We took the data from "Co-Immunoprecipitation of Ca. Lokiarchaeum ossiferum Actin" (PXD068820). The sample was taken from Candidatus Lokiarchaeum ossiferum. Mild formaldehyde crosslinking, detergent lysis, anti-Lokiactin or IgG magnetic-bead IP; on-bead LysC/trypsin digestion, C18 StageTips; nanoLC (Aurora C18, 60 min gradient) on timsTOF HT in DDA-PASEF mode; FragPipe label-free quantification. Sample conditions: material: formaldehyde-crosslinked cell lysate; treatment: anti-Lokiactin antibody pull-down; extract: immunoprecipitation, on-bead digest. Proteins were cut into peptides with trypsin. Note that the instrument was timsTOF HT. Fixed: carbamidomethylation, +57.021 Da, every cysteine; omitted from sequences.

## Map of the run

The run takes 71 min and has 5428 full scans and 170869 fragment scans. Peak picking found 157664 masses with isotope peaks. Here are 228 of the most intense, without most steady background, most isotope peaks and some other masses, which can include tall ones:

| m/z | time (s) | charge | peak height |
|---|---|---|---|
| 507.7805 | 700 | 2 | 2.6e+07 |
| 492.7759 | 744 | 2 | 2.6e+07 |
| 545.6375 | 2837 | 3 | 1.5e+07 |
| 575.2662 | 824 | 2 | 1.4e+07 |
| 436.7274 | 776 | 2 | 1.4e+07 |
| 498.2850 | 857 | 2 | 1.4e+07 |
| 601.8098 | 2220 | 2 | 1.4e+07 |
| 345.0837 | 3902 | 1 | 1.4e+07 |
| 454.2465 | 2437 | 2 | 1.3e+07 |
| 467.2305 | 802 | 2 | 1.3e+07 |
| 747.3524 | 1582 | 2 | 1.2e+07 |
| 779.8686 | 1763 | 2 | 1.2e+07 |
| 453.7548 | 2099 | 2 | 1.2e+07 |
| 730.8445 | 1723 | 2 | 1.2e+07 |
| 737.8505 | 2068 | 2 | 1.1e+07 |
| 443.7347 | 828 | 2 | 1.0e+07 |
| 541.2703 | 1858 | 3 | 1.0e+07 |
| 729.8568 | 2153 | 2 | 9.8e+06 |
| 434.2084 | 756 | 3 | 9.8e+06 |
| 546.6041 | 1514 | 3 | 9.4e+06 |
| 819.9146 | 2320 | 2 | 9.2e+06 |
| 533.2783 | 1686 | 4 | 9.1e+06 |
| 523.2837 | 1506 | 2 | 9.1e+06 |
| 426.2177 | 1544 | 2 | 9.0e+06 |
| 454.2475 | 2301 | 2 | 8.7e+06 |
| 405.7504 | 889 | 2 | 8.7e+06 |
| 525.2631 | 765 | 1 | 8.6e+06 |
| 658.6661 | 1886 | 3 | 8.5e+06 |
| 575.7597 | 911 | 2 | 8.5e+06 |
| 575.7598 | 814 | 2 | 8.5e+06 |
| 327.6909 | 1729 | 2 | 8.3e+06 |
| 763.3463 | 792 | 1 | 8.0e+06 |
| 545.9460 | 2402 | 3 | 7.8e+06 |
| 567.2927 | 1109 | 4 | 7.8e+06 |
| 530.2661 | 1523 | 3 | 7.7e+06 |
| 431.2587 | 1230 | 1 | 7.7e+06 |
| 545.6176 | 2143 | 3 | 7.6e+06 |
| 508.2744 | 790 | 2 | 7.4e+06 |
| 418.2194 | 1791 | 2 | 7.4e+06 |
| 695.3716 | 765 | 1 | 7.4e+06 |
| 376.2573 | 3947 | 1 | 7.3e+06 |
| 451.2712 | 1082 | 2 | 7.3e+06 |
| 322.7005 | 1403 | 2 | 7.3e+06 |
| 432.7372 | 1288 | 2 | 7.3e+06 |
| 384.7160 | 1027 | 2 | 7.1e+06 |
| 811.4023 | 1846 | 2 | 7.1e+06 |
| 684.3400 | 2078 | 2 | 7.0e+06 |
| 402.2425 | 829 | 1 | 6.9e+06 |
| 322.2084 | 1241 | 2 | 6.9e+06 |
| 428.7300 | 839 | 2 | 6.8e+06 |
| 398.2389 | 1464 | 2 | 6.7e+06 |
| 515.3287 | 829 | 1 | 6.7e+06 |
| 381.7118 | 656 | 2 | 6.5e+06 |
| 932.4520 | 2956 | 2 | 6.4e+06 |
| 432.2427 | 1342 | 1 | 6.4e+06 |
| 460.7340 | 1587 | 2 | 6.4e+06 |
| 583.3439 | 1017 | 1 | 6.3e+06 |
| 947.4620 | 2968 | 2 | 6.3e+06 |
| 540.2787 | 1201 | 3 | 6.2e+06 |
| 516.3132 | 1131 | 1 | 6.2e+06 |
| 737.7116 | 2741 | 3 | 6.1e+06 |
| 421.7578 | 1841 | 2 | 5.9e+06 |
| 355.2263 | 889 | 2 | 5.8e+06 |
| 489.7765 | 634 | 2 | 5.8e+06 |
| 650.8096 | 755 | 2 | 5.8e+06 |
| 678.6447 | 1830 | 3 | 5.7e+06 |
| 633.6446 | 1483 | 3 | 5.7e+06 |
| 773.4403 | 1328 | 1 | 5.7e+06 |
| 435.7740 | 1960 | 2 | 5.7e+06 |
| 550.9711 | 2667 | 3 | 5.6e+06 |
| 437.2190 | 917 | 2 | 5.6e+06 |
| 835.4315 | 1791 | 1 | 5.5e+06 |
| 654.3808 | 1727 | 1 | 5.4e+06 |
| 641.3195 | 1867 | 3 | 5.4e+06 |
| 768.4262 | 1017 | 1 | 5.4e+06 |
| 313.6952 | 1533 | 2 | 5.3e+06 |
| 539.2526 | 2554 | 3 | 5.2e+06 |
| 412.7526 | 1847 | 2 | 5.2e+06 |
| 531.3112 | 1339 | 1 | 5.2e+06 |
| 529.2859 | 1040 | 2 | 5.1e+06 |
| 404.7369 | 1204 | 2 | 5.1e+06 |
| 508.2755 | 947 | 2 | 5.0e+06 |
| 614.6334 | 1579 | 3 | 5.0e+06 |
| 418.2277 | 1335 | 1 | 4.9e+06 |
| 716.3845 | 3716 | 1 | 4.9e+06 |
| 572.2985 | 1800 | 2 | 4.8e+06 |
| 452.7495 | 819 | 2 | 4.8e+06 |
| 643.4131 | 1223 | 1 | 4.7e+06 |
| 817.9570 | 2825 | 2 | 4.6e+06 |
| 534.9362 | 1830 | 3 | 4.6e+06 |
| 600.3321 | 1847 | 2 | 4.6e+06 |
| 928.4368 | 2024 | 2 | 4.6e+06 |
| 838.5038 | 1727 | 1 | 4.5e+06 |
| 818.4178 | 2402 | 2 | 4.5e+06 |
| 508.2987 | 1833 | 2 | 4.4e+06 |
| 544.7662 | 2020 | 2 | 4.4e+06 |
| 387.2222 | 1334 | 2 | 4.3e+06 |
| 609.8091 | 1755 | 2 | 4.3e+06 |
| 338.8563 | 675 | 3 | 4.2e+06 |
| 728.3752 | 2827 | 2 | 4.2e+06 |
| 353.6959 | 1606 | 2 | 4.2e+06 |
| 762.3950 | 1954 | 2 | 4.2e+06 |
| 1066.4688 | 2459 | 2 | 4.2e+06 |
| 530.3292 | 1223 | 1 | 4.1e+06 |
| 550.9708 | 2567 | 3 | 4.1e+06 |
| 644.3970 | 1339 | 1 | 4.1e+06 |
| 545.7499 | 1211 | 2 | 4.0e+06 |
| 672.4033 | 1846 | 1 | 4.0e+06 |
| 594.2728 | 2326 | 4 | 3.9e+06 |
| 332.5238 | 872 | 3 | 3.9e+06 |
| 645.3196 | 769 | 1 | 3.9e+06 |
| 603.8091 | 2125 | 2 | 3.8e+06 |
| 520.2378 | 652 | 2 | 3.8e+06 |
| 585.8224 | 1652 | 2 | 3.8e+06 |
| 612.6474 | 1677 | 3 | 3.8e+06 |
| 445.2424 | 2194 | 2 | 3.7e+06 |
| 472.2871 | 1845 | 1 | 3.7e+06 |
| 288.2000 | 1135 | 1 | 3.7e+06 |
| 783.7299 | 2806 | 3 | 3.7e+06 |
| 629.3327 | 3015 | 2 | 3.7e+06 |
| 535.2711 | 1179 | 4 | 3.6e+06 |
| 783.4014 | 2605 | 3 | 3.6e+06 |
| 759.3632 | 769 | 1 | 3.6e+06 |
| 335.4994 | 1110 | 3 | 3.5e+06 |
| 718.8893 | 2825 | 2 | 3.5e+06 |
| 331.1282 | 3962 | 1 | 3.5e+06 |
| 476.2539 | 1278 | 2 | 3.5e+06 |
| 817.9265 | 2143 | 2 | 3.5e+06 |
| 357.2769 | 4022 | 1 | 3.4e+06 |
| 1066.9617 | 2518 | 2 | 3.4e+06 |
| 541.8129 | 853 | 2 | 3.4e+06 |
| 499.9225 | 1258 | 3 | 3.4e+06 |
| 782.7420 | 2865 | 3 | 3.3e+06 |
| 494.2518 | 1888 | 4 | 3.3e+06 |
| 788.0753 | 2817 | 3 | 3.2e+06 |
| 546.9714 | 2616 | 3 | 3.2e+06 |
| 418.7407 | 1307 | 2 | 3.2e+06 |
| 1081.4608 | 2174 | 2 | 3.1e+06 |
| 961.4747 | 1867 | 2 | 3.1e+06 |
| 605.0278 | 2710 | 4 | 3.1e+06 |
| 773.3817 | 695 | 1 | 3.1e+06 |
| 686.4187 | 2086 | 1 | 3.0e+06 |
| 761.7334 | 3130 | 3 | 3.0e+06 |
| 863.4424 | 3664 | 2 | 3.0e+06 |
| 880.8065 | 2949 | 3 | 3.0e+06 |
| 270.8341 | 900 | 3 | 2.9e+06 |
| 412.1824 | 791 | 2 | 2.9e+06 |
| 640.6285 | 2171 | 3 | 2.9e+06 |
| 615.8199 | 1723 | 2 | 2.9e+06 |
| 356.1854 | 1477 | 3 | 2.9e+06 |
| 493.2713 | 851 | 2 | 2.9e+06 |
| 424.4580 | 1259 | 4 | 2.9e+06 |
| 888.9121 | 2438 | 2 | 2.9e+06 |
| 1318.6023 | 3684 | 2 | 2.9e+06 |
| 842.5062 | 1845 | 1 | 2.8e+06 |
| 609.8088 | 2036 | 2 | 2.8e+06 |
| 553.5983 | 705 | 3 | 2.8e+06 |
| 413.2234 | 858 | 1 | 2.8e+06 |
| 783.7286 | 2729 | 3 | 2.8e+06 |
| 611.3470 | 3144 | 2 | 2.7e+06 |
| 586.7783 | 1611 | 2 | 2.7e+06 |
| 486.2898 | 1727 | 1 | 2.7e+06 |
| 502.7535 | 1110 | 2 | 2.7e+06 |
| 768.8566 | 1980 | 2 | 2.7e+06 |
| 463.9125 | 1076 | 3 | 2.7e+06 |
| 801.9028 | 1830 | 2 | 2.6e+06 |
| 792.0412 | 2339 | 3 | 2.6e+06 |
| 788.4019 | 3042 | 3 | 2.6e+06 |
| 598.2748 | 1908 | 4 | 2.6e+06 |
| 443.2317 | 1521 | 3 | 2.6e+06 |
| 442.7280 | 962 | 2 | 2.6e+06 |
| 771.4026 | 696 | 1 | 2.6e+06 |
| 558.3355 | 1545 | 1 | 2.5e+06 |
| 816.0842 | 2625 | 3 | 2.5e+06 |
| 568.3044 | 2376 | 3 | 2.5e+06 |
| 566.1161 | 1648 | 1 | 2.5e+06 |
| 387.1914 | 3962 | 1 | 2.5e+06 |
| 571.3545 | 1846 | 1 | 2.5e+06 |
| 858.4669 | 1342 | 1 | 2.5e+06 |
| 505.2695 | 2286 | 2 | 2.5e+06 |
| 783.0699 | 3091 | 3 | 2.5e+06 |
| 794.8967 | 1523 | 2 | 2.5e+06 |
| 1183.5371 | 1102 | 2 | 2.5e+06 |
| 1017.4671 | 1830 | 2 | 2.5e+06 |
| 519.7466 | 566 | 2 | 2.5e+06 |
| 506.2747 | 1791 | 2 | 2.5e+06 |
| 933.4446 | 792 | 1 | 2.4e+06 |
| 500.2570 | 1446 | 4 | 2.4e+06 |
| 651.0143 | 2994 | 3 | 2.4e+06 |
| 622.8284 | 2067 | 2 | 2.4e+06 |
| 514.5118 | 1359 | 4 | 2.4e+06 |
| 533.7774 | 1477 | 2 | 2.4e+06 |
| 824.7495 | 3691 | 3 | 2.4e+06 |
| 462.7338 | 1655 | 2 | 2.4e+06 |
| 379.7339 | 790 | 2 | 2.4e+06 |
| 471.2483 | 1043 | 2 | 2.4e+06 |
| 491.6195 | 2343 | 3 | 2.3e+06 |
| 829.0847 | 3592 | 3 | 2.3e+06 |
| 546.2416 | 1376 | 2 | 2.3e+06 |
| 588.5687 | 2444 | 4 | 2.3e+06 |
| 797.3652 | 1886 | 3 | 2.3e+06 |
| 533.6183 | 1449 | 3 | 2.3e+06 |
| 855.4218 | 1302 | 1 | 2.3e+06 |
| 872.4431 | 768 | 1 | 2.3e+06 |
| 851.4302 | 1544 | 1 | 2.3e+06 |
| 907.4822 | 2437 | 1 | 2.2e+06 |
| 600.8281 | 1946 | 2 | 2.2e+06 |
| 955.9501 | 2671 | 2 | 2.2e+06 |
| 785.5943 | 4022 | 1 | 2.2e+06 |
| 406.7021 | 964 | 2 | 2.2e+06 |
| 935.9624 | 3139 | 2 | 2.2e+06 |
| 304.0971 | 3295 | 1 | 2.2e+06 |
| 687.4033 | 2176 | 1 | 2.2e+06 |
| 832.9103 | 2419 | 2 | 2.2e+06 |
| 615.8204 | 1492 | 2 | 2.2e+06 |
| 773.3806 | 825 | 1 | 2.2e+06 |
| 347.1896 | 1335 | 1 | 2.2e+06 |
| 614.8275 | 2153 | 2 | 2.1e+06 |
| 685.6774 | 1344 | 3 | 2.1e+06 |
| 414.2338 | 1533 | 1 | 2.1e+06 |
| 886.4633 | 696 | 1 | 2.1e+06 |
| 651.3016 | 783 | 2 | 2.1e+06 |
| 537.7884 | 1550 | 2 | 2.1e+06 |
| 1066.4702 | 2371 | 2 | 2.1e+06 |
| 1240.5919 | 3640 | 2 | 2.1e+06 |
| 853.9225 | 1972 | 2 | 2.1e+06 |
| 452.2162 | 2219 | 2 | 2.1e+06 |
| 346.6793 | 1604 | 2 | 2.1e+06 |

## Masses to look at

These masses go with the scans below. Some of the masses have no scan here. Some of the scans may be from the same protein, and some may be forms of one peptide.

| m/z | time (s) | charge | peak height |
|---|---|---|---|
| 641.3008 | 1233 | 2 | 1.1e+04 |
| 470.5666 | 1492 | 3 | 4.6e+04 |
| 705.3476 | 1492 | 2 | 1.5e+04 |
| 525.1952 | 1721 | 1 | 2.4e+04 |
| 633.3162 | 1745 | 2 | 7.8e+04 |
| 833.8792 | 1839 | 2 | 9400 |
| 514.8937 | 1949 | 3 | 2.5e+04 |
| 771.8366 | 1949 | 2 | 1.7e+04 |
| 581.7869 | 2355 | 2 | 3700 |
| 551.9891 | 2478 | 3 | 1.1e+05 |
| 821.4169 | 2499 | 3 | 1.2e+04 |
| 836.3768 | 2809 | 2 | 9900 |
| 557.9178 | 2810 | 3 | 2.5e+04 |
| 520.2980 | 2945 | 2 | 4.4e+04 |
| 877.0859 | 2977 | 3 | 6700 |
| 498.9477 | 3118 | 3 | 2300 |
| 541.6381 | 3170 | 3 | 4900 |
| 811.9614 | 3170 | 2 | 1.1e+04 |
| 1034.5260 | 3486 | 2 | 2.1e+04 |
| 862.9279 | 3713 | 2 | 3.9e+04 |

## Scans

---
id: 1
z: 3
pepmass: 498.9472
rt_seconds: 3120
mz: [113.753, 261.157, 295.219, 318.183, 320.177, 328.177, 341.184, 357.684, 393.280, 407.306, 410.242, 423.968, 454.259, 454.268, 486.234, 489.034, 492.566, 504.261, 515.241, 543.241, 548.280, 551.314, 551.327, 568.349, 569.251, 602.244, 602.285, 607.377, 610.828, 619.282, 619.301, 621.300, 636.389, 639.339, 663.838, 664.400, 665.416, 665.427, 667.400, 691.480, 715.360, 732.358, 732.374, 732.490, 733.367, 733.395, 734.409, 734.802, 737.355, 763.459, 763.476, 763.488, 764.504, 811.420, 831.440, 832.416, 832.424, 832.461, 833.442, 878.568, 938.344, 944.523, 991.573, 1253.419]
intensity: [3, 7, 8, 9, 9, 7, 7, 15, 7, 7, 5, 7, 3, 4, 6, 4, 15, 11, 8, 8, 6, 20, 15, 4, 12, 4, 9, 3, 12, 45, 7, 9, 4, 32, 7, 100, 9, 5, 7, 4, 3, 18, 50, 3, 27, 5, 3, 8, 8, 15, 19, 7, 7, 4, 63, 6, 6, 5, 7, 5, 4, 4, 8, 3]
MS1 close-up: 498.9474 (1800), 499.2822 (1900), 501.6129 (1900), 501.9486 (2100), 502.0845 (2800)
What it could be:
1. KDPLPIVIDWGGGK - 0.99
Protein: Serine/threonine-protein kinase PknD (NEF87_002802, A0ABY6HSM2)
Matched peaks: {"y3": 261.157, "y4": 318.183, "b3": 341.184, "y7-H2O(2+)": 357.684, "b4": 454.268, "y5": 504.261, "b5": 551.314, "y6": 619.282, "b6": 664.400, "y7": 732.374, "b7": 763.476, "y8": 831.440, "y9": 944.523, "b9": 991.573}

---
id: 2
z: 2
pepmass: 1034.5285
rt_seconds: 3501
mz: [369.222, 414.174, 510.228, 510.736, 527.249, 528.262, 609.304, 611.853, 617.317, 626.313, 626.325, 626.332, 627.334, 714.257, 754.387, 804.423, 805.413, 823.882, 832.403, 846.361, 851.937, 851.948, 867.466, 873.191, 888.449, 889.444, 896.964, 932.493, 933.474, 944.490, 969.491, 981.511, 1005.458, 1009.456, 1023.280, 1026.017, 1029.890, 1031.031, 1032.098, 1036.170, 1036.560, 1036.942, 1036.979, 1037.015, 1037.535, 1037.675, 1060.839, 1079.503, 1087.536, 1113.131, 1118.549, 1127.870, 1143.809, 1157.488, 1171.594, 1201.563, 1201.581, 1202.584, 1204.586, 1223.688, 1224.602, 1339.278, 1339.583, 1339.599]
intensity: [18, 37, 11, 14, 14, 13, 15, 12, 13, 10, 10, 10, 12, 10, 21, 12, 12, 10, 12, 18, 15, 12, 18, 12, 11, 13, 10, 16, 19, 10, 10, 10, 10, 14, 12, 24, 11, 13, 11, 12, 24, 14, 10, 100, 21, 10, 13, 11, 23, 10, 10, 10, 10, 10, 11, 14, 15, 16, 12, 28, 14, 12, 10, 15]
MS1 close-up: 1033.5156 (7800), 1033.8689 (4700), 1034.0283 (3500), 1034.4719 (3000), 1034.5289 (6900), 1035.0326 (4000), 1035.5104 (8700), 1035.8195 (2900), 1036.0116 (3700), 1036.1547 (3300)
What it could be:
1. NNNAIVQLNPLNMALEDGK - 0.90
Protein: Serine/threonine-protein kinase PknD (NEF87_002802, A0ABY6HSM2)
Matched peaks: {"b4": 414.174, "b5-NH3": 510.228, "b5": 527.249, "b6-NH3": 609.304, "b6": 626.325, "b7": 754.387, "b8": 867.466, "b9": 981.511, "precursor-NH3(2+)": 1026.017, "y10": 1087.536, "y11": 1201.581, "y11 13C": 1202.584}

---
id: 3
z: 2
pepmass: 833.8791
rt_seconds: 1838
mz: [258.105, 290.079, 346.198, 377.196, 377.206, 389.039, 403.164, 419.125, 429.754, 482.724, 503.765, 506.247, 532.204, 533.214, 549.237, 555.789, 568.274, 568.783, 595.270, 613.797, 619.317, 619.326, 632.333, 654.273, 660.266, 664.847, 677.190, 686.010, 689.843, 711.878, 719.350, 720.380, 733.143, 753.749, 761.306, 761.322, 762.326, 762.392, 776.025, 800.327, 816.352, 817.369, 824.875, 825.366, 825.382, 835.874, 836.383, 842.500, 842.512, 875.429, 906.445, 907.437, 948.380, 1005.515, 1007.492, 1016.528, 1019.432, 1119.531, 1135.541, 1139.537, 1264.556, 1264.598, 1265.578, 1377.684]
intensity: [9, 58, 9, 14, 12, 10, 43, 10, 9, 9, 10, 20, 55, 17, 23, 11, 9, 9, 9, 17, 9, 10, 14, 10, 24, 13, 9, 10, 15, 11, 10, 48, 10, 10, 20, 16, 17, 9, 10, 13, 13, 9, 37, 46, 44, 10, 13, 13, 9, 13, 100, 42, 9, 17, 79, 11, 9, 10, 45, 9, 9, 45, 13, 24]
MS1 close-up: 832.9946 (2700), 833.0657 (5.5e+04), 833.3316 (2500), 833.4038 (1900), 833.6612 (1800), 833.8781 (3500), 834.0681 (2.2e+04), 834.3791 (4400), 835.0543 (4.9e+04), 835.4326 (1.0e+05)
What it could be:
1. CEIEQTGETLEETK - 0.99
Protein: Carboxypeptidase regulatory-like domain-containing protein (NEF87_005053, A0ABY6HZG1)
Matched peaks: {"b2": 290.079, "y3": 377.206, "b3": 403.164, "y4": 506.247, "b4": 532.204, "y10(2+)": 568.274, "y5": 619.326, "b5": 660.266, "y6": 720.380, "b6": 761.306, "b7-H2O": 800.327, "precursor-H2O(2+)": 824.875, "precursor-NH3(2+)": 825.366, "precursor-H2O(2+) 13C": 825.382, "y8": 906.445, "y9": 1007.492, "y10": 1135.541, "y11": 1264.598, "y12": 1377.684}

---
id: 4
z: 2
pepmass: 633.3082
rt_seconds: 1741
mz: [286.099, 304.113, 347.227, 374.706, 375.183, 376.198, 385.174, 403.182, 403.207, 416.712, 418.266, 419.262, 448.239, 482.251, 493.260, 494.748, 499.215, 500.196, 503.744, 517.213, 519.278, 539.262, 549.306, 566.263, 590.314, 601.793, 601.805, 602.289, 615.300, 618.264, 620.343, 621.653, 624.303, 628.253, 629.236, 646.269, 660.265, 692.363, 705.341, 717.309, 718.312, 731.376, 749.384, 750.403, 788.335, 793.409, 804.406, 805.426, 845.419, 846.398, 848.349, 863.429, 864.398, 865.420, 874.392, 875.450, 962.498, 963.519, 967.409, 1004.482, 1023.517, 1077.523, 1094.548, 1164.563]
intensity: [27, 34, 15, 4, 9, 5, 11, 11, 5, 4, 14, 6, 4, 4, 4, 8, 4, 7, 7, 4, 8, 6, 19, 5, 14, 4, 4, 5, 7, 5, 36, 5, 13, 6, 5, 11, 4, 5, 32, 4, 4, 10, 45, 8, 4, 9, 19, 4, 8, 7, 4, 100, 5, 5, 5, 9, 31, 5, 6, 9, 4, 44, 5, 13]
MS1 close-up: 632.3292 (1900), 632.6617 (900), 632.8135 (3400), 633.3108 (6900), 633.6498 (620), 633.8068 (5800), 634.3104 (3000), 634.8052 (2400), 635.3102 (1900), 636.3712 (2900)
What it could be:
1. TSDVNEAMATVK - 0.99
Protein: Tubulin-like protein CetZ (NEF87_000710, A0ABY6HLN7)
Matched peaks: {"b3-H2O": 286.099, "b3": 304.113, "y3": 347.227, "b4-H2O": 385.174, "b4": 403.182, "y4": 418.266, "b5-H2O": 499.215, "b5-NH3": 500.196, "y10(2+)": 539.262, "y5": 549.306, "y6": 620.343, "precursor-H2O(2+)": 624.303, "b6-H2O": 628.253, "b6-NH3": 629.236, "b6": 646.269, "b7": 717.309, "y7-H2O": 731.376, "y7": 749.384, "y8-H2O": 845.419, "y8-NH3": 846.398, "b8": 848.349, "y8": 863.429, "y9": 962.498, "y10": 1077.523, "y11": 1164.563}

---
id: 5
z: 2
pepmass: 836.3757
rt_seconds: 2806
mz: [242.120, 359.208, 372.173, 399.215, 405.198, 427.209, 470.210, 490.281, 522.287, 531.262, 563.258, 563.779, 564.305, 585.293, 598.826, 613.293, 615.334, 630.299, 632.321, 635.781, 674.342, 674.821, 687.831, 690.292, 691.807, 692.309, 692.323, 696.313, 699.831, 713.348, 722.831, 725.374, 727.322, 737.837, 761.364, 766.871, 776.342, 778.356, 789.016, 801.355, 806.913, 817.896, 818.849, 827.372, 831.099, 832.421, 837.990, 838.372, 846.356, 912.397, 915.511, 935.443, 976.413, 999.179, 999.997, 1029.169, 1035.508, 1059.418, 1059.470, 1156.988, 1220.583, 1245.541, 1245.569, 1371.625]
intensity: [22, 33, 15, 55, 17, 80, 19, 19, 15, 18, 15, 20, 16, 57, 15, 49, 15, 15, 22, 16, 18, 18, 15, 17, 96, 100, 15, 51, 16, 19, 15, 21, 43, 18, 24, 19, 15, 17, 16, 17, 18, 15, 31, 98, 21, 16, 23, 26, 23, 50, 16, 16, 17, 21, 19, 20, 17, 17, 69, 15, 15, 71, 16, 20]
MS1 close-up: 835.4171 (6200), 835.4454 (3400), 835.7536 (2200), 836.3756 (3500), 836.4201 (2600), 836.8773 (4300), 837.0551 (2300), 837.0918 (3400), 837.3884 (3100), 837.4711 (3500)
What it could be:
1. AFAHWFTDSGFEEK - 0.99
Protein: Tubulin-like protein CetZ (NEF87_000710, A0ABY6HLN7)
Matched peaks: {"a4": 399.215, "y3": 405.198, "b4": 427.209, "a5": 585.293, "b5": 613.293, "y11(2+)": 691.807, "y11(2+) 13C": 692.309, "y6": 696.313, "y12(2+)": 727.322, "precursor-H2O(2+)": 827.372, "y8": 912.397, "y9": 1059.470, "y10": 1245.541}

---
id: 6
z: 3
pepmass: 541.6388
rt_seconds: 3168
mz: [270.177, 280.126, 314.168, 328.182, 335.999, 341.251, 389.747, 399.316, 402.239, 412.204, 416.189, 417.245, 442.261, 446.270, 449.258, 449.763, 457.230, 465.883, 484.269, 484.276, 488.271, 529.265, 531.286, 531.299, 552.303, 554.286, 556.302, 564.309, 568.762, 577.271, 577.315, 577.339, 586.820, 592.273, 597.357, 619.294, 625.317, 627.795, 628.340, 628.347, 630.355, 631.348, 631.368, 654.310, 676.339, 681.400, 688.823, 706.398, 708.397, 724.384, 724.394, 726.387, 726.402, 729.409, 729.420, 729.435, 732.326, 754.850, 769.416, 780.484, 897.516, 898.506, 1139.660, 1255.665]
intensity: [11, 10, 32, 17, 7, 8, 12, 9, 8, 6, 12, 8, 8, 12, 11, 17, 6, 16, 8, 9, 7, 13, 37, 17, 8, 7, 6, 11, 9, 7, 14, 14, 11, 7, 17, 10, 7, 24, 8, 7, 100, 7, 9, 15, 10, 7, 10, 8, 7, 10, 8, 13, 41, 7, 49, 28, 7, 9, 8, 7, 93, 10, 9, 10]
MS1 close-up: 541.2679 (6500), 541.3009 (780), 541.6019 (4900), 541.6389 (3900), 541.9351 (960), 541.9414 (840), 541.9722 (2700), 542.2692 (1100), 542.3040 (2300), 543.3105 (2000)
What it could be:
1. AVVVDLEPAVVENIR - 0.99
Protein: Tubulin-like protein CetZ (NEF87_000710, A0ABY6HLN7)
Matched peaks: {"b3": 270.177, "int(VVD)": 314.168, "y3": 402.239, "y8(2+)": 449.258, "int(VDLE)": 457.230, "b5": 484.276, "y4": 531.286, "b6": 597.357, "y5": 630.355, "b7-H2O": 708.397, "b7": 726.402, "y6": 729.420, "y8": 897.516}

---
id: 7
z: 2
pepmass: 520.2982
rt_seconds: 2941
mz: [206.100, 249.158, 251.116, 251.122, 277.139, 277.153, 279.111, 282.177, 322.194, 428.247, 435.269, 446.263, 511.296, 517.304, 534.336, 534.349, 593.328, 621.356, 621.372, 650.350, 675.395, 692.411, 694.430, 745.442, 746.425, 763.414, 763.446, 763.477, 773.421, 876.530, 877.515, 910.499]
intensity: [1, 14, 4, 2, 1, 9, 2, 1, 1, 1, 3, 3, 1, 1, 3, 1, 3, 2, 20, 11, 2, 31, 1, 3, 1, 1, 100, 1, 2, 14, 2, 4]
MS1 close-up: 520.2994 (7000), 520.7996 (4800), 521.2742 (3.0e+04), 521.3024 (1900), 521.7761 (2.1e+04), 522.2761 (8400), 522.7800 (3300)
What it could be:
1. YLAASVLFR - 0.99
Protein: Tubulin-like protein CetZ (NEF87_000710, A0ABY6HLN7)
Matched peaks: {"a2": 249.158, "b2": 277.153, "y3": 435.269, "precursor-H2O(2+)": 511.296, "y4-NH3": 517.304, "y4": 534.336, "y5": 621.372, "y6-NH3": 675.395, "y6": 692.411, "y7-H2O": 745.442, "y7-NH3": 746.425, "y7": 763.446, "y8": 876.530}

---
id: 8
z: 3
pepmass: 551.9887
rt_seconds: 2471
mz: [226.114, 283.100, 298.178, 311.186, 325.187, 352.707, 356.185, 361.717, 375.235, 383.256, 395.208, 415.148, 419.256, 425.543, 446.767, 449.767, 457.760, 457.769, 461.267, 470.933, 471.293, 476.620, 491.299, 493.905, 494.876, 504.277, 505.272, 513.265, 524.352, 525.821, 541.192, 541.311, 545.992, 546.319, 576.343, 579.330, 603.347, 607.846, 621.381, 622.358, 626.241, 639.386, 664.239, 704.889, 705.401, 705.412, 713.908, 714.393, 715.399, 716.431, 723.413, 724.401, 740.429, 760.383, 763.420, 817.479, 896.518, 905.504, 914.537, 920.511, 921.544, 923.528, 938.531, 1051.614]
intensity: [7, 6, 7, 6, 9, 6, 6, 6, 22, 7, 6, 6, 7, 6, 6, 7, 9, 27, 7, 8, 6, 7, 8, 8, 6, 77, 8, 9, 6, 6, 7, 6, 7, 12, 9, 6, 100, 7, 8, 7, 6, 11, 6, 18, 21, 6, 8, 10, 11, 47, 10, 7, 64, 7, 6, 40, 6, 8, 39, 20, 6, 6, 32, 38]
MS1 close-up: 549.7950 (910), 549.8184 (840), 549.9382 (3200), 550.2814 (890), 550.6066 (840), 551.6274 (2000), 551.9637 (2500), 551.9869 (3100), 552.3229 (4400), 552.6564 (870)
What it could be:
1. KVPQVSTPTLVEVSR[Methyl] - 0.75
2. KVPQVSTPTLVE[Methyl]VSR - 0.10
Positional isomers that this scan does not fully resolve.
Protein: Albumin (ALB, P02769, Bos taurus), a common contaminant
Matched peaks, taking the likeliest candidate: {"b6-H2O(2+)": 311.186, "int(VPQ)": 325.187, "b7-H2O(2+)": 361.717, "y3": 375.235, "y8(2+)": 457.769, "y4": 504.277, "int(PQVST)": 513.265, "precursor-H2O(3+)": 545.992, "precursor-NH3(3+)": 546.319, "y5": 603.347, "b6-NH3": 622.358, "b6": 639.386, "y13-H2O(2+)": 704.889, "y6": 716.431, "b7-NH3": 723.413, "b7": 740.429, "y7": 817.479, "y8-H2O": 896.518, "y8": 914.537, "b9-H2O": 920.511, "b9": 938.531, "b10": 1051.614}

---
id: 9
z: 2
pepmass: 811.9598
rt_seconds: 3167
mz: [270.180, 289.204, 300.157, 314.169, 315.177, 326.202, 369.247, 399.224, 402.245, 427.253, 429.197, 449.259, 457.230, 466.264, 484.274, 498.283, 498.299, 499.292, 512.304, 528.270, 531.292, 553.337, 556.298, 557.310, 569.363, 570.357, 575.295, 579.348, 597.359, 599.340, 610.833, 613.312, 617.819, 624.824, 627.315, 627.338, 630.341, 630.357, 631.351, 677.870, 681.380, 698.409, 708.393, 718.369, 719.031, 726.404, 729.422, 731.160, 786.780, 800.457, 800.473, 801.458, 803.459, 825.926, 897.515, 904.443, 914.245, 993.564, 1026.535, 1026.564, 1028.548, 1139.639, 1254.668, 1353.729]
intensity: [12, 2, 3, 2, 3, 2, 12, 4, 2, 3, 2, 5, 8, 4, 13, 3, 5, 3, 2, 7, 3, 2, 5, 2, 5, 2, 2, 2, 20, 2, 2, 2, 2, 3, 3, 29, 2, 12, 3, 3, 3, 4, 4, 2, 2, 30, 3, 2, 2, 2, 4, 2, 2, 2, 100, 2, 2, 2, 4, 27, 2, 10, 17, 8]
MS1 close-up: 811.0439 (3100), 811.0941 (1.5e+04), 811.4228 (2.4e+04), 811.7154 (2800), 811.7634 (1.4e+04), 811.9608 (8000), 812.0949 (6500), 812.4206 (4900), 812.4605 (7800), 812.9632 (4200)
The same neutral mass as scan 6, at another charge and at about the same time. The peaks in common include that scan's b6, b7, y3, y4, y5, y6, y8 and y8(2+).
What it could be:
1. AVVVDLEPAVVENIR - 0.99
Protein: Tubulin-like protein CetZ (NEF87_000710, A0ABY6HLN7)
Matched peaks: {"b3": 270.180, "int(VVD)": 314.169, "b4": 369.247, "int(AVVE)": 399.224, "y3": 402.245, "int(VVDL)": 427.253, "y8(2+)": 449.259, "int(VDLE)": 457.230, "b5-H2O": 466.264, "b5": 484.274, "y4": 531.292, "a6": 569.363, "b6-H2O": 579.348, "b6": 597.359, "y5": 630.357, "a7": 698.409, "b7-H2O": 708.393, "b7": 726.404, "y6": 729.422, "y7": 800.457, "y8": 897.515, "b10": 993.564, "y9": 1026.564, "y10": 1139.639, "y11": 1254.668, "y12": 1353.729}

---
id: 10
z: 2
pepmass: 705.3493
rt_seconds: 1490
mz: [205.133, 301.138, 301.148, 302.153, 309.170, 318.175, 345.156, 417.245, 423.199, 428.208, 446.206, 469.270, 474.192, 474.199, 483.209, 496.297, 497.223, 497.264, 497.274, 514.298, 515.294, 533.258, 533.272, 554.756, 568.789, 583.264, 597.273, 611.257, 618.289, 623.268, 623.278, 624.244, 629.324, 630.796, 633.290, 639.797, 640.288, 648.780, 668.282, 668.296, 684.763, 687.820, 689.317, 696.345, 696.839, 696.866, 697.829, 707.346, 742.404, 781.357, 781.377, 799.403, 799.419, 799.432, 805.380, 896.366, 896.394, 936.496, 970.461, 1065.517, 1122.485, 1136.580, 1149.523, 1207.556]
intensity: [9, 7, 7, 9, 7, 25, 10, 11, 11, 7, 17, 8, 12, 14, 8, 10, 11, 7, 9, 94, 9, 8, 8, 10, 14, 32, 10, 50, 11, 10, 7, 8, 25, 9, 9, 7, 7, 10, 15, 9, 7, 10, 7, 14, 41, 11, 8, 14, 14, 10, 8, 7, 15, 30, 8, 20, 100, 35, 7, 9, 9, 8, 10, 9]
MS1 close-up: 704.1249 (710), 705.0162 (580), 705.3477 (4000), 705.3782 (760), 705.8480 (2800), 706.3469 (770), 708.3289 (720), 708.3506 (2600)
What it could be:
1. ICAEHGIDPVNGK - 0.99
Protein: Tubulin-like protein CetZ (NEF87_000710, A0ABY6HLN7)
Matched peaks: {"y3-NH3": 301.148, "y3": 318.175, "b3": 345.156, "y4": 417.245, "int(HGID)": 423.199, "a4": 446.206, "b4": 474.199, "b9(2+)": 497.223, "y5-NH3": 497.274, "y5": 514.298, "y10(2+)": 533.272, "y11(2+)": 568.789, "a5": 583.264, "b5": 611.257, "b12-H2O(2+)": 623.278, "y6": 629.324, "y12-H2O(2+)": 639.797, "y12-NH3(2+)": 640.288, "b6": 668.282, "precursor-H2O(2+)": 696.345, "precursor-NH3(2+)": 696.839, "y7": 742.404, "b7": 781.357, "y8": 799.432, "b8": 896.394, "y9": 936.496, "y10": 1065.517, "y11": 1136.580}

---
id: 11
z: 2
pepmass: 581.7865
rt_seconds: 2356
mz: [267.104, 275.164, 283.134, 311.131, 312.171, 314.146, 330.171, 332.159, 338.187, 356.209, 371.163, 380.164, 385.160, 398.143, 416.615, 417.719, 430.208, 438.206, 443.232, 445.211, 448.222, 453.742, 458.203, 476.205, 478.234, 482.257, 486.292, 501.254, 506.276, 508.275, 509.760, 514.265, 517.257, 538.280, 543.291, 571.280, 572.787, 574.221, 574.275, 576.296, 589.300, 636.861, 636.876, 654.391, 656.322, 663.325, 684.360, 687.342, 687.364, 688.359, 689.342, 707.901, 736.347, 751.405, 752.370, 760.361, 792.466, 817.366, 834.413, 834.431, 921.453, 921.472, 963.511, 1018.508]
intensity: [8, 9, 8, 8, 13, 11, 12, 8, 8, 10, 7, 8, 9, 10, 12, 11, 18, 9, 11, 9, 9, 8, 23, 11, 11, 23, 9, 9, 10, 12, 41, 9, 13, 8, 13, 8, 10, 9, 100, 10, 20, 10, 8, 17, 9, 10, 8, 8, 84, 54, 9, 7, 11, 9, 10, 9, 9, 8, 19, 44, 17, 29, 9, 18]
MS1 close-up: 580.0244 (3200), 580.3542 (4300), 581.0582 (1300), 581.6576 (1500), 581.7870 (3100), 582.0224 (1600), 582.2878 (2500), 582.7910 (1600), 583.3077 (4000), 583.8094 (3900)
What it could be:
1. SGPSFIGNMPR - 0.99
Protein: Carboxypeptidase regulatory-like domain-containing protein (NEF87_005053, A0ABY6HZG1)
Matched peaks: {"b4-H2O": 311.131, "int(PSF)": 332.159, "y7(2+)": 417.719, "a5": 448.222, "b5-H2O": 458.203, "b5": 476.205, "y9-NH3(2+)": 501.254, "y9(2+)": 509.760, "y4": 517.257, "y10(2+)": 538.280, "b6-H2O": 571.280, "precursor-H2O(2+)": 572.787, "y5": 574.275, "b6": 589.300, "y6": 687.364, "b8": 760.361, "y7": 834.431, "y8": 921.453, "y9": 1018.508}

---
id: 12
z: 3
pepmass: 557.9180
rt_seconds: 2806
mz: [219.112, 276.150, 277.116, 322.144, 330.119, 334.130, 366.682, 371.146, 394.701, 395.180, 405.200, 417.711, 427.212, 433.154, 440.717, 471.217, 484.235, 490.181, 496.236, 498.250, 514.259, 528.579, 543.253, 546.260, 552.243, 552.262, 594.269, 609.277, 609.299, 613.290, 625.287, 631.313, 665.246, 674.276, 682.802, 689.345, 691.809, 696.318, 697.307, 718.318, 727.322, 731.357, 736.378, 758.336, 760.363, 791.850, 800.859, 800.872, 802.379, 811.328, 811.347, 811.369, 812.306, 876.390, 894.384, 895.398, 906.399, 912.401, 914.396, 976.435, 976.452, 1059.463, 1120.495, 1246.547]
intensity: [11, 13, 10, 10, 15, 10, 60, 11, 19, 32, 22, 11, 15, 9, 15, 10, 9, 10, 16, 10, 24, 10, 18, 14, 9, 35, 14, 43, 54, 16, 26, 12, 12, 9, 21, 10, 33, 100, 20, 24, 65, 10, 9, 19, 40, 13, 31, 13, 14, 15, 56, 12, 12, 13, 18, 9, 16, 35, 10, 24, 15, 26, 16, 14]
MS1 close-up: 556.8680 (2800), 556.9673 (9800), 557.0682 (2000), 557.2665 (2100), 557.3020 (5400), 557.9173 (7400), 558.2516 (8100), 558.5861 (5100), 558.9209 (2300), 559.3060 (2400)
Same neutral mass as scan 5, in a different charge state and at about the same time. The peaks in common include that scan's b4, b5, y3, y6, y8, y9, y11(2+) and y12(2+).
What it could be:
1. AFAHWFTDSGFEEK - 0.99
Protein: Tubulin-like protein CetZ (NEF87_000710, A0ABY6HLN7)
Matched peaks: {"b2": 219.112, "y2": 276.150, "int(FE)": 277.116, "y3": 405.200, "b4": 427.212, "int(HWF)": 471.217, "precursor-NH3(3+)": 552.243, "y4": 552.262, "y5": 609.299, "b5": 613.290, "b11-H2O(2+)": 625.287, "y11-H2O(2+)": 682.802, "y11(2+)": 691.809, "y6": 696.318, "y12-H2O(2+)": 718.318, "y12(2+)": 727.322, "b6": 760.363, "y13-H2O(2+)": 791.850, "y13(2+)": 800.859, "y7": 811.347, "y8-H2O": 894.384, "y8": 912.401, "b8": 976.435, "y9": 1059.463, "b10": 1120.495}

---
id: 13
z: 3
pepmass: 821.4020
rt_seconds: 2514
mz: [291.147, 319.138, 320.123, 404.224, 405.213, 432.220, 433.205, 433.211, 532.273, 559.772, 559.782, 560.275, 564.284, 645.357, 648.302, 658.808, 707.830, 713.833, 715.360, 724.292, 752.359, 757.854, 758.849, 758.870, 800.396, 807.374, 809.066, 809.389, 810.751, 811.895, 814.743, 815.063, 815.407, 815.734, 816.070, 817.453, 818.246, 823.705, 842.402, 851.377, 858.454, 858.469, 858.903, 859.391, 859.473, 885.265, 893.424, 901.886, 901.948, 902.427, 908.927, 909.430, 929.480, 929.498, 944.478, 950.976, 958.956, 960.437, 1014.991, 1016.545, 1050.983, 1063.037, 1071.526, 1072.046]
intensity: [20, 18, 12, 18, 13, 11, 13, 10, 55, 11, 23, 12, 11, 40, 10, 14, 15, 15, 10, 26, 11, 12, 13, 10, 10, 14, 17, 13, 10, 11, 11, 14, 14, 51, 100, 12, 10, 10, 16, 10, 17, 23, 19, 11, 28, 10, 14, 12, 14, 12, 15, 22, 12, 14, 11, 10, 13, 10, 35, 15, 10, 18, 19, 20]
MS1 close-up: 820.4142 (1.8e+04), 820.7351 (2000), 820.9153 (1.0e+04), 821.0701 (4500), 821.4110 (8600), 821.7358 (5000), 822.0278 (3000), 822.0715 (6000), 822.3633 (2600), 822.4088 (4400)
What it could be:
1. NGFIQSLKDDPSQSANDLGEAQK - 0.40
Matched peaks: {"a3": 291.147, "b3": 319.138, "b4": 432.220, "y5": 532.273, "b10(2+)": 559.782, "b5": 560.275, "y6": 645.357, "precursor-H2O(3+)": 815.407, "precursor-NH3(3+)": 815.734, "precursor-NH3(3+) 13C": 816.070, "b17(2+)": 909.430}

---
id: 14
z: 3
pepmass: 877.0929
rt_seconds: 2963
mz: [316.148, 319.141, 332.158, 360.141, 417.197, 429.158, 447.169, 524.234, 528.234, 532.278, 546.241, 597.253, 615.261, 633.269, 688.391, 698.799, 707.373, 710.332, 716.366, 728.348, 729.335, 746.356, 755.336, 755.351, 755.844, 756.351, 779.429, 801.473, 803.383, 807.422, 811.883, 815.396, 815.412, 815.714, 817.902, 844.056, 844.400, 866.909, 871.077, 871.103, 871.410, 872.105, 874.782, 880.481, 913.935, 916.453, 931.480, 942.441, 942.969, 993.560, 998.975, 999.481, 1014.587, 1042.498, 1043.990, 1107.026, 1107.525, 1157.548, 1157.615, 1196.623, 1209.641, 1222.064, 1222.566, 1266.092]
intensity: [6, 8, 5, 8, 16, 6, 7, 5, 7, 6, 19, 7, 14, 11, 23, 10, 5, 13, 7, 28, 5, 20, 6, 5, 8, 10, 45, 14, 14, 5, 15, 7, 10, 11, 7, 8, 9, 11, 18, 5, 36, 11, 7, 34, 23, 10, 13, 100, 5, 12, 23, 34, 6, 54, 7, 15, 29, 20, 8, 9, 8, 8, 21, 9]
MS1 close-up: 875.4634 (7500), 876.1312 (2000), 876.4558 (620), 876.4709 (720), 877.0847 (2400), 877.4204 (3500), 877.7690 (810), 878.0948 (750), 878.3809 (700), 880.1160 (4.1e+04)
What it could be:
1. VSETESIGGFILTHSCGGGTGSGFGSK - 0.90
Protein: Tubulin-like protein CetZ (NEF87_000710, A0ABY6HLN7)
Matched peaks: {"b3": 316.148, "int(ETE)": 360.141, "b4": 417.197, "int(SETE)": 447.169, "b5-H2O": 528.234, "b5": 546.241, "b6-H2O": 615.261, "b6": 633.269, "y15(2+)": 698.799, "b7-H2O": 728.348, "b7": 746.356, "y16(2+)": 755.336, "y16(2+) 13C": 755.844, "y16(2+) 13C2": 756.351, "b8": 803.383, "y17(2+)": 811.883, "y26(3+)": 844.056, "precursor-H2O(3+)": 871.077, "precursor-NH3(3+)": 871.410, "y19(2+)": 913.935, "y20(2+)": 942.441, "y21(2+)": 998.975, "y21(2+) 13C": 999.481, "y22(2+)": 1042.498, "y23(2+)": 1107.026, "y23(2+) 13C": 1107.525, "y24(2+)": 1157.548, "y25(2+)": 1222.064, "y25(2+) 13C": 1222.566}

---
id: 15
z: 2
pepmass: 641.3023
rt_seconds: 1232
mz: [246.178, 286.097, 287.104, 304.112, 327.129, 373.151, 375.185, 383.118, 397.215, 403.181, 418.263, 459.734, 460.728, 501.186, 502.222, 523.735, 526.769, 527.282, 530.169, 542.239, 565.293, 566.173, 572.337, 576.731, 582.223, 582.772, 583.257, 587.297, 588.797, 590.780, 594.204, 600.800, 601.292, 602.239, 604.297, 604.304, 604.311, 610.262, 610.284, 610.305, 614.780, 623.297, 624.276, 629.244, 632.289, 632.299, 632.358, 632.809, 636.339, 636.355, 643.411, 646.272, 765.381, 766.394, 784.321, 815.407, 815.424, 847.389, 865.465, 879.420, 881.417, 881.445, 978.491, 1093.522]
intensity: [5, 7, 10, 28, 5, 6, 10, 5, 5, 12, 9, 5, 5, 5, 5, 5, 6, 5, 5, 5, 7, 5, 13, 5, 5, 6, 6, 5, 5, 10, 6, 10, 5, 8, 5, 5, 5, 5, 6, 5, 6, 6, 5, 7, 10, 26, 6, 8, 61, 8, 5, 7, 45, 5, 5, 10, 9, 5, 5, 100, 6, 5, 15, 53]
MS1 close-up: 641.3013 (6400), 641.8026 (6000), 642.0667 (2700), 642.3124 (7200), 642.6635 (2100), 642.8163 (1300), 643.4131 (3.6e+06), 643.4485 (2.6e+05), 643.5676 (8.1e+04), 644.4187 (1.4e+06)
Compared with scan 4, this peptide measures about 15.99 Da heavier. Shared peaks include scan 4's b3, b4, b6 and y4. Moved by the same mass: scan 4's y5 to 565.293, y6 to 636.339, y7 to 765.381, y8 to 879.420, y9 to 978.491.
What it could be:
1. TSDVNEAM[Oxidation]ATVK - 0.99
Protein: Tubulin-like protein CetZ (NEF87_000710, A0ABY6HLN7)
Matched peaks: {"y2": 246.178, "b3": 304.112, "a4": 375.185, "b4": 403.181, "y4": 418.263, "y5": 565.293, "y6-CH4SO": 572.337, "y11(2+)": 590.780, "b6-NH3": 629.244, "precursor-H2O(2+)": 632.299, "y6": 636.339, "b6": 646.272, "y7": 765.381, "y8-CH4SO": 815.424, "y8": 879.420, "y9": 978.491, "y10": 1093.522}

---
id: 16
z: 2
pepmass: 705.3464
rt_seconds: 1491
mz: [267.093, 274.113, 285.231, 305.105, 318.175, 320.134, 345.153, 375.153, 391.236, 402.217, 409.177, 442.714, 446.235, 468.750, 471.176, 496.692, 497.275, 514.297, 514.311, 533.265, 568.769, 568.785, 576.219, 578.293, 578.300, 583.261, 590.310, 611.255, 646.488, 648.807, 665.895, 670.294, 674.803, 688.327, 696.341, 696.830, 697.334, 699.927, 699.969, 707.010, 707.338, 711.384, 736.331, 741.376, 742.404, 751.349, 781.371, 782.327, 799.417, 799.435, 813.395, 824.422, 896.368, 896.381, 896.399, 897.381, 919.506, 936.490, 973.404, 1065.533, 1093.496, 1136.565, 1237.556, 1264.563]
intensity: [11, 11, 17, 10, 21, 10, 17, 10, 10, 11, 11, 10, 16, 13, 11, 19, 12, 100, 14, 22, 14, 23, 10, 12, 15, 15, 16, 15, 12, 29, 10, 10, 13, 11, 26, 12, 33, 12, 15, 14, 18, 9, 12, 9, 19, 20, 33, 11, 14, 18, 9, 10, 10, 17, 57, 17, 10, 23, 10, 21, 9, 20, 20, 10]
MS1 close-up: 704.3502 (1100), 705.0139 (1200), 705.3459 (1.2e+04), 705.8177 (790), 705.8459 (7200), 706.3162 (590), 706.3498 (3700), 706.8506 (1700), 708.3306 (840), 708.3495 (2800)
The same precursor as scan 10 and at about the same time. Recurring here: scan 10's y5, y7, y8, y9, y10, y10(2+), y11 and y11(2+).
What it could be:
1. ICAEHGIDPVNGK - 0.99
Protein: Tubulin-like protein CetZ (NEF87_000710, A0ABY6HLN7)
Matched peaks: {"y3": 318.175, "b3": 345.153, "y9(2+)": 468.750, "y5-NH3": 497.275, "y5": 514.297, "y10(2+)": 533.265, "y11(2+)": 568.785, "a5": 583.261, "b5": 611.255, "y12(2+)": 648.807, "precursor-H2O(2+)": 696.341, "precursor-NH3(2+)": 696.830, "y7": 742.404, "b7": 781.371, "y8": 799.435, "b8": 896.399, "y9": 936.490, "y10": 1065.533, "y11": 1136.565}

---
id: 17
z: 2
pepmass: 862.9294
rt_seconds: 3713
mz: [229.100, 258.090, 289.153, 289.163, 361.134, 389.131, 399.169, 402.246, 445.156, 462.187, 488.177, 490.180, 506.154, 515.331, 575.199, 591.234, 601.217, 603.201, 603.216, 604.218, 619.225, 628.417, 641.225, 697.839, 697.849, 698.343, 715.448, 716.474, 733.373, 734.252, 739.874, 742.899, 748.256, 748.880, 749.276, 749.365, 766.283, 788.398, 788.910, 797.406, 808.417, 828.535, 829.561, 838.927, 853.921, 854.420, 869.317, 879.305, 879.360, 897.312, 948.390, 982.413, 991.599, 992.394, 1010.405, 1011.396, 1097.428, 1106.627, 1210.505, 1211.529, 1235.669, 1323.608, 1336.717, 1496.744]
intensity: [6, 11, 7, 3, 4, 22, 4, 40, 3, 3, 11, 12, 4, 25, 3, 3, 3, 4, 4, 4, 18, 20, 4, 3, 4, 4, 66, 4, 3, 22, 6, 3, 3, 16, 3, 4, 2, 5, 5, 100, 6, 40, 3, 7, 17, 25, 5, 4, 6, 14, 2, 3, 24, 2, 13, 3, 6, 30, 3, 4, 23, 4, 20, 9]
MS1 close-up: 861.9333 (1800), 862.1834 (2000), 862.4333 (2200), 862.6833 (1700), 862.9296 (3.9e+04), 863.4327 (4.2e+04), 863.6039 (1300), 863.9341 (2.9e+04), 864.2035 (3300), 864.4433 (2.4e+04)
What it could be:
1. MPCTEDYLSLILNR - 0.99
Protein: Albumin (ALB, P02769, Bos taurus), a common contaminant
Matched peaks: {"b2": 229.100, "int(PC)": 258.090, "y2": 289.163, "a3": 361.134, "b3": 389.131, "y3": 402.246, "a4": 462.187, "b4": 490.180, "int(CTED)": 506.154, "y4": 515.331, "a5": 591.234, "b5-H2O": 601.217, "b5": 619.225, "y5": 628.417, "y6": 715.448, "b6": 734.252, "y12-H2O(2+)": 739.874, "y12(2+)": 748.880, "y13-H2O(2+)": 788.398, "y13(2+)": 797.406, "y7": 828.535, "precursor-H2O(2+)": 853.921, "precursor-NH3(2+)": 854.420, "a7": 869.317, "b7-H2O": 879.305, "b7": 897.312, "y8": 991.599, "b8-H2O": 992.394, "b8": 1010.405, "b9": 1097.428, "y9": 1106.627, "b10": 1210.505, "y10": 1235.669, "b11": 1323.608, "y11": 1336.717, "y12": 1496.744}

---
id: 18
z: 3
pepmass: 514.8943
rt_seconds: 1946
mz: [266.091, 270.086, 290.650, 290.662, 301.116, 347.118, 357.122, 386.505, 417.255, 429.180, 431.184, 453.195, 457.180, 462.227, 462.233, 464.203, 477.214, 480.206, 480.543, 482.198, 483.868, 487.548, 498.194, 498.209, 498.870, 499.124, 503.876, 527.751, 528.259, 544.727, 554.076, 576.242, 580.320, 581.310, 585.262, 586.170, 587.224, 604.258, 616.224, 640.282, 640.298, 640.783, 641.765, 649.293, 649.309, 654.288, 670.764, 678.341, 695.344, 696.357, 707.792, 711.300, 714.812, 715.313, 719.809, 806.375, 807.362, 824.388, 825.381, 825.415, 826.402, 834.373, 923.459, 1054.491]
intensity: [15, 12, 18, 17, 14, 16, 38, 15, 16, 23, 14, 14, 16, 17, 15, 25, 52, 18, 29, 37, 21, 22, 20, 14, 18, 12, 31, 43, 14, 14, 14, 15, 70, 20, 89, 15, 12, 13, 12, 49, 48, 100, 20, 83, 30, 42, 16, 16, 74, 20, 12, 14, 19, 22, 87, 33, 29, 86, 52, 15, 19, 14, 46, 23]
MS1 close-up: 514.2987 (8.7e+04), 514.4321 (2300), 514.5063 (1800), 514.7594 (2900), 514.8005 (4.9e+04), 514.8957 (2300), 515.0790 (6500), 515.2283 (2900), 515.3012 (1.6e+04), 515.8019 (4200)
What it could be:
1. NMQDMVEDYRNK - 0.99
Protein: Keratin, type II cytoskeletal 1 (KRT1, P04264, Homo sapiens) (or a close relative), a common contaminant
Matched peaks: {"y4(2+)": 290.662, "b3-NH3": 357.122, "y3": 417.255, "y7(2+)": 462.233, "y8(2+)": 527.751, "y4": 580.320, "y9(2+)": 585.262, "y10-H2O(2+)": 640.298, "y10-NH3(2+)": 640.783, "b10(2+)": 641.765, "y10(2+)": 649.293, "y5": 695.344, "y11(2+)": 714.812, "y11(2+) 13C": 715.313, "y6-H2O": 806.375, "y6-NH3": 807.362, "y6": 824.388, "y7": 923.459, "y8": 1054.491}

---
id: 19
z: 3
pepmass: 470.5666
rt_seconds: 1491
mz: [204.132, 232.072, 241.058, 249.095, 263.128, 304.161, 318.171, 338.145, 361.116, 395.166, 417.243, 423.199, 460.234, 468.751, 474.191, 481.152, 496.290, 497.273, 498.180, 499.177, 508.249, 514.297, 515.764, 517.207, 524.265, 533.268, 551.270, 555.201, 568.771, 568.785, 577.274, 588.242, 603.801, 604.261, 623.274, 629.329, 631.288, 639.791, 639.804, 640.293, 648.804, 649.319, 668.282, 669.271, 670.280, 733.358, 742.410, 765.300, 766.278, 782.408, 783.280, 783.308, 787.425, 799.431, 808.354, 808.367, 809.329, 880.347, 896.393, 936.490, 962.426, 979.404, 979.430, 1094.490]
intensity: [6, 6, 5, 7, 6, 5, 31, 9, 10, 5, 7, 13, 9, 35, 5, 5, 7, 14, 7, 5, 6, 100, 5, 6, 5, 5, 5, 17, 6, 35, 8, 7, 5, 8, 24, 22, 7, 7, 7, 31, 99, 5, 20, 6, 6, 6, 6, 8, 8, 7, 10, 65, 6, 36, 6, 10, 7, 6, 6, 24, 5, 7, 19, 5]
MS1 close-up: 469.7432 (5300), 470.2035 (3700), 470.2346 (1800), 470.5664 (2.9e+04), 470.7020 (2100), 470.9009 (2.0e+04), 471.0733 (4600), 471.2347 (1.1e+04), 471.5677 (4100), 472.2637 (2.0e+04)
The same neutral mass as scan 16, at another charge and at about the same time. The peaks in common include scan 16's y5, y7, y8, y9, y9(2+), y10(2+), y11(2+) and y12(2+).
What it could be:
1. ICAEHGIDPVNGK - 0.99
Protein: Tubulin-like protein CetZ (NEF87_000710, A0ABY6HLN7)
Matched peaks: {"y2": 204.132, "y3": 318.171, "int(AEH)": 338.145, "int(CAE)": 361.116, "int(AEHG)": 395.166, "y4": 417.243, "int(HGID)": 423.199, "y9-NH3(2+)": 460.234, "y9(2+)": 468.751, "y5-NH3": 497.273, "int(CAEH)": 498.180, "y5": 514.297, "y10-H2O(2+)": 524.265, "y10(2+)": 533.268, "y11(2+)": 568.785, "y6": 629.329, "y12-H2O(2+)": 639.804, "y12-NH3(2+)": 640.293, "y12(2+)": 648.804, "b6": 668.282, "y7": 742.410, "y8-NH3": 782.408, "y8": 799.431, "b8": 896.393, "y9": 936.490}

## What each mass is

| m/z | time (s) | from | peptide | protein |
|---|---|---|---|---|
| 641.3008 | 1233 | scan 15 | TSDVNEAM[Oxidation]ATVK | Tubulin-like protein CetZ (A0ABY6HLN7) |
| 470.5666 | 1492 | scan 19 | ICAEHGIDPVNGK | Tubulin-like protein CetZ (A0ABY6HLN7) |
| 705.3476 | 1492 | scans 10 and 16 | ICAEHGIDPVNGK | Tubulin-like protein CetZ (A0ABY6HLN7) |
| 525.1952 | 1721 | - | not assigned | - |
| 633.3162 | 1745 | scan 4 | TSDVNEAMATVK | Tubulin-like protein CetZ (A0ABY6HLN7) |
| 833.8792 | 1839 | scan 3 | CEIEQTGETLEETK | Carboxypeptidase regulatory-like domain-containing protein (A0ABY6HZG1) |
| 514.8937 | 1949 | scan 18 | NMQDMVEDYRNK | KRT1 of Homo sapiens (or a close relative), a contaminant |
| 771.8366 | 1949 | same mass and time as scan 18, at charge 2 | NMQDMVEDYRNK | KRT1 of Homo sapiens (or a close relative), a contaminant |
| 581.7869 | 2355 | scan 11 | SGPSFIGNMPR | Carboxypeptidase regulatory-like domain-containing protein (A0ABY6HZG1) |
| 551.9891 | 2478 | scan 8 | KVPQVSTPTLVEVSR[Methyl] (site uncertain) | ALB of Bos taurus, a contaminant |
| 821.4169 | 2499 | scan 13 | NGFIQSLKDDPSQSANDLGEAQK (only a guess) | - |
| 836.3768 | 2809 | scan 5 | AFAHWFTDSGFEEK | Tubulin-like protein CetZ (A0ABY6HLN7) |
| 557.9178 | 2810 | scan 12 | AFAHWFTDSGFEEK | Tubulin-like protein CetZ (A0ABY6HLN7) |
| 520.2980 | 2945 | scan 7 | YLAASVLFR | Tubulin-like protein CetZ (A0ABY6HLN7) |
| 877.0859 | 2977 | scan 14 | VSETESIGGFILTHSCGGGTGSGFGSK | Tubulin-like protein CetZ (A0ABY6HLN7) |
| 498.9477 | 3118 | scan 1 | KDPLPIVIDWGGGK | Serine/threonine-protein kinase PknD (A0ABY6HSM2) |
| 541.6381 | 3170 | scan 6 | AVVVDLEPAVVENIR | Tubulin-like protein CetZ (A0ABY6HLN7) |
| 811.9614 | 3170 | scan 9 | AVVVDLEPAVVENIR | Tubulin-like protein CetZ (A0ABY6HLN7) |
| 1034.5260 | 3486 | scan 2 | NNNAIVQLNPLNMALEDGK | Serine/threonine-protein kinase PknD (A0ABY6HSM2) |
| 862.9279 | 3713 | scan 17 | MPCTEDYLSLILNR | ALB of Bos taurus, a contaminant |

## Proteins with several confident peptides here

- Scans 1 and 2: 2 peptides of Serine/threonine-protein kinase PknD (NEF87_002802, A0ABY6HSM2). These scans cover residues 170-183 and 325-343 of its 447 residues.
- Scans 3 and 11: 2 peptides of Carboxypeptidase regulatory-like domain-containing protein (NEF87_005053, A0ABY6HZG1). These scans cover residues 938-948 and 1192-1205 of its 1303 residues.
- Scans 4, 5, 6, 7, 9, 10, 12, 14, 15, 16 and 19: 6 peptides of Tubulin-like protein CetZ (NEF87_000710, A0ABY6HLN7). These scans cover residues 25-37, 60-74, 120-146, 306-314, 319-330 and 387-400 of its 423 residues.
- Scans 8 and 17: 2 peptides of Albumin (ALB, P02769, Bos taurus), a common contaminant. These scans cover residues 437-451 and 469-482 of its 607 residues.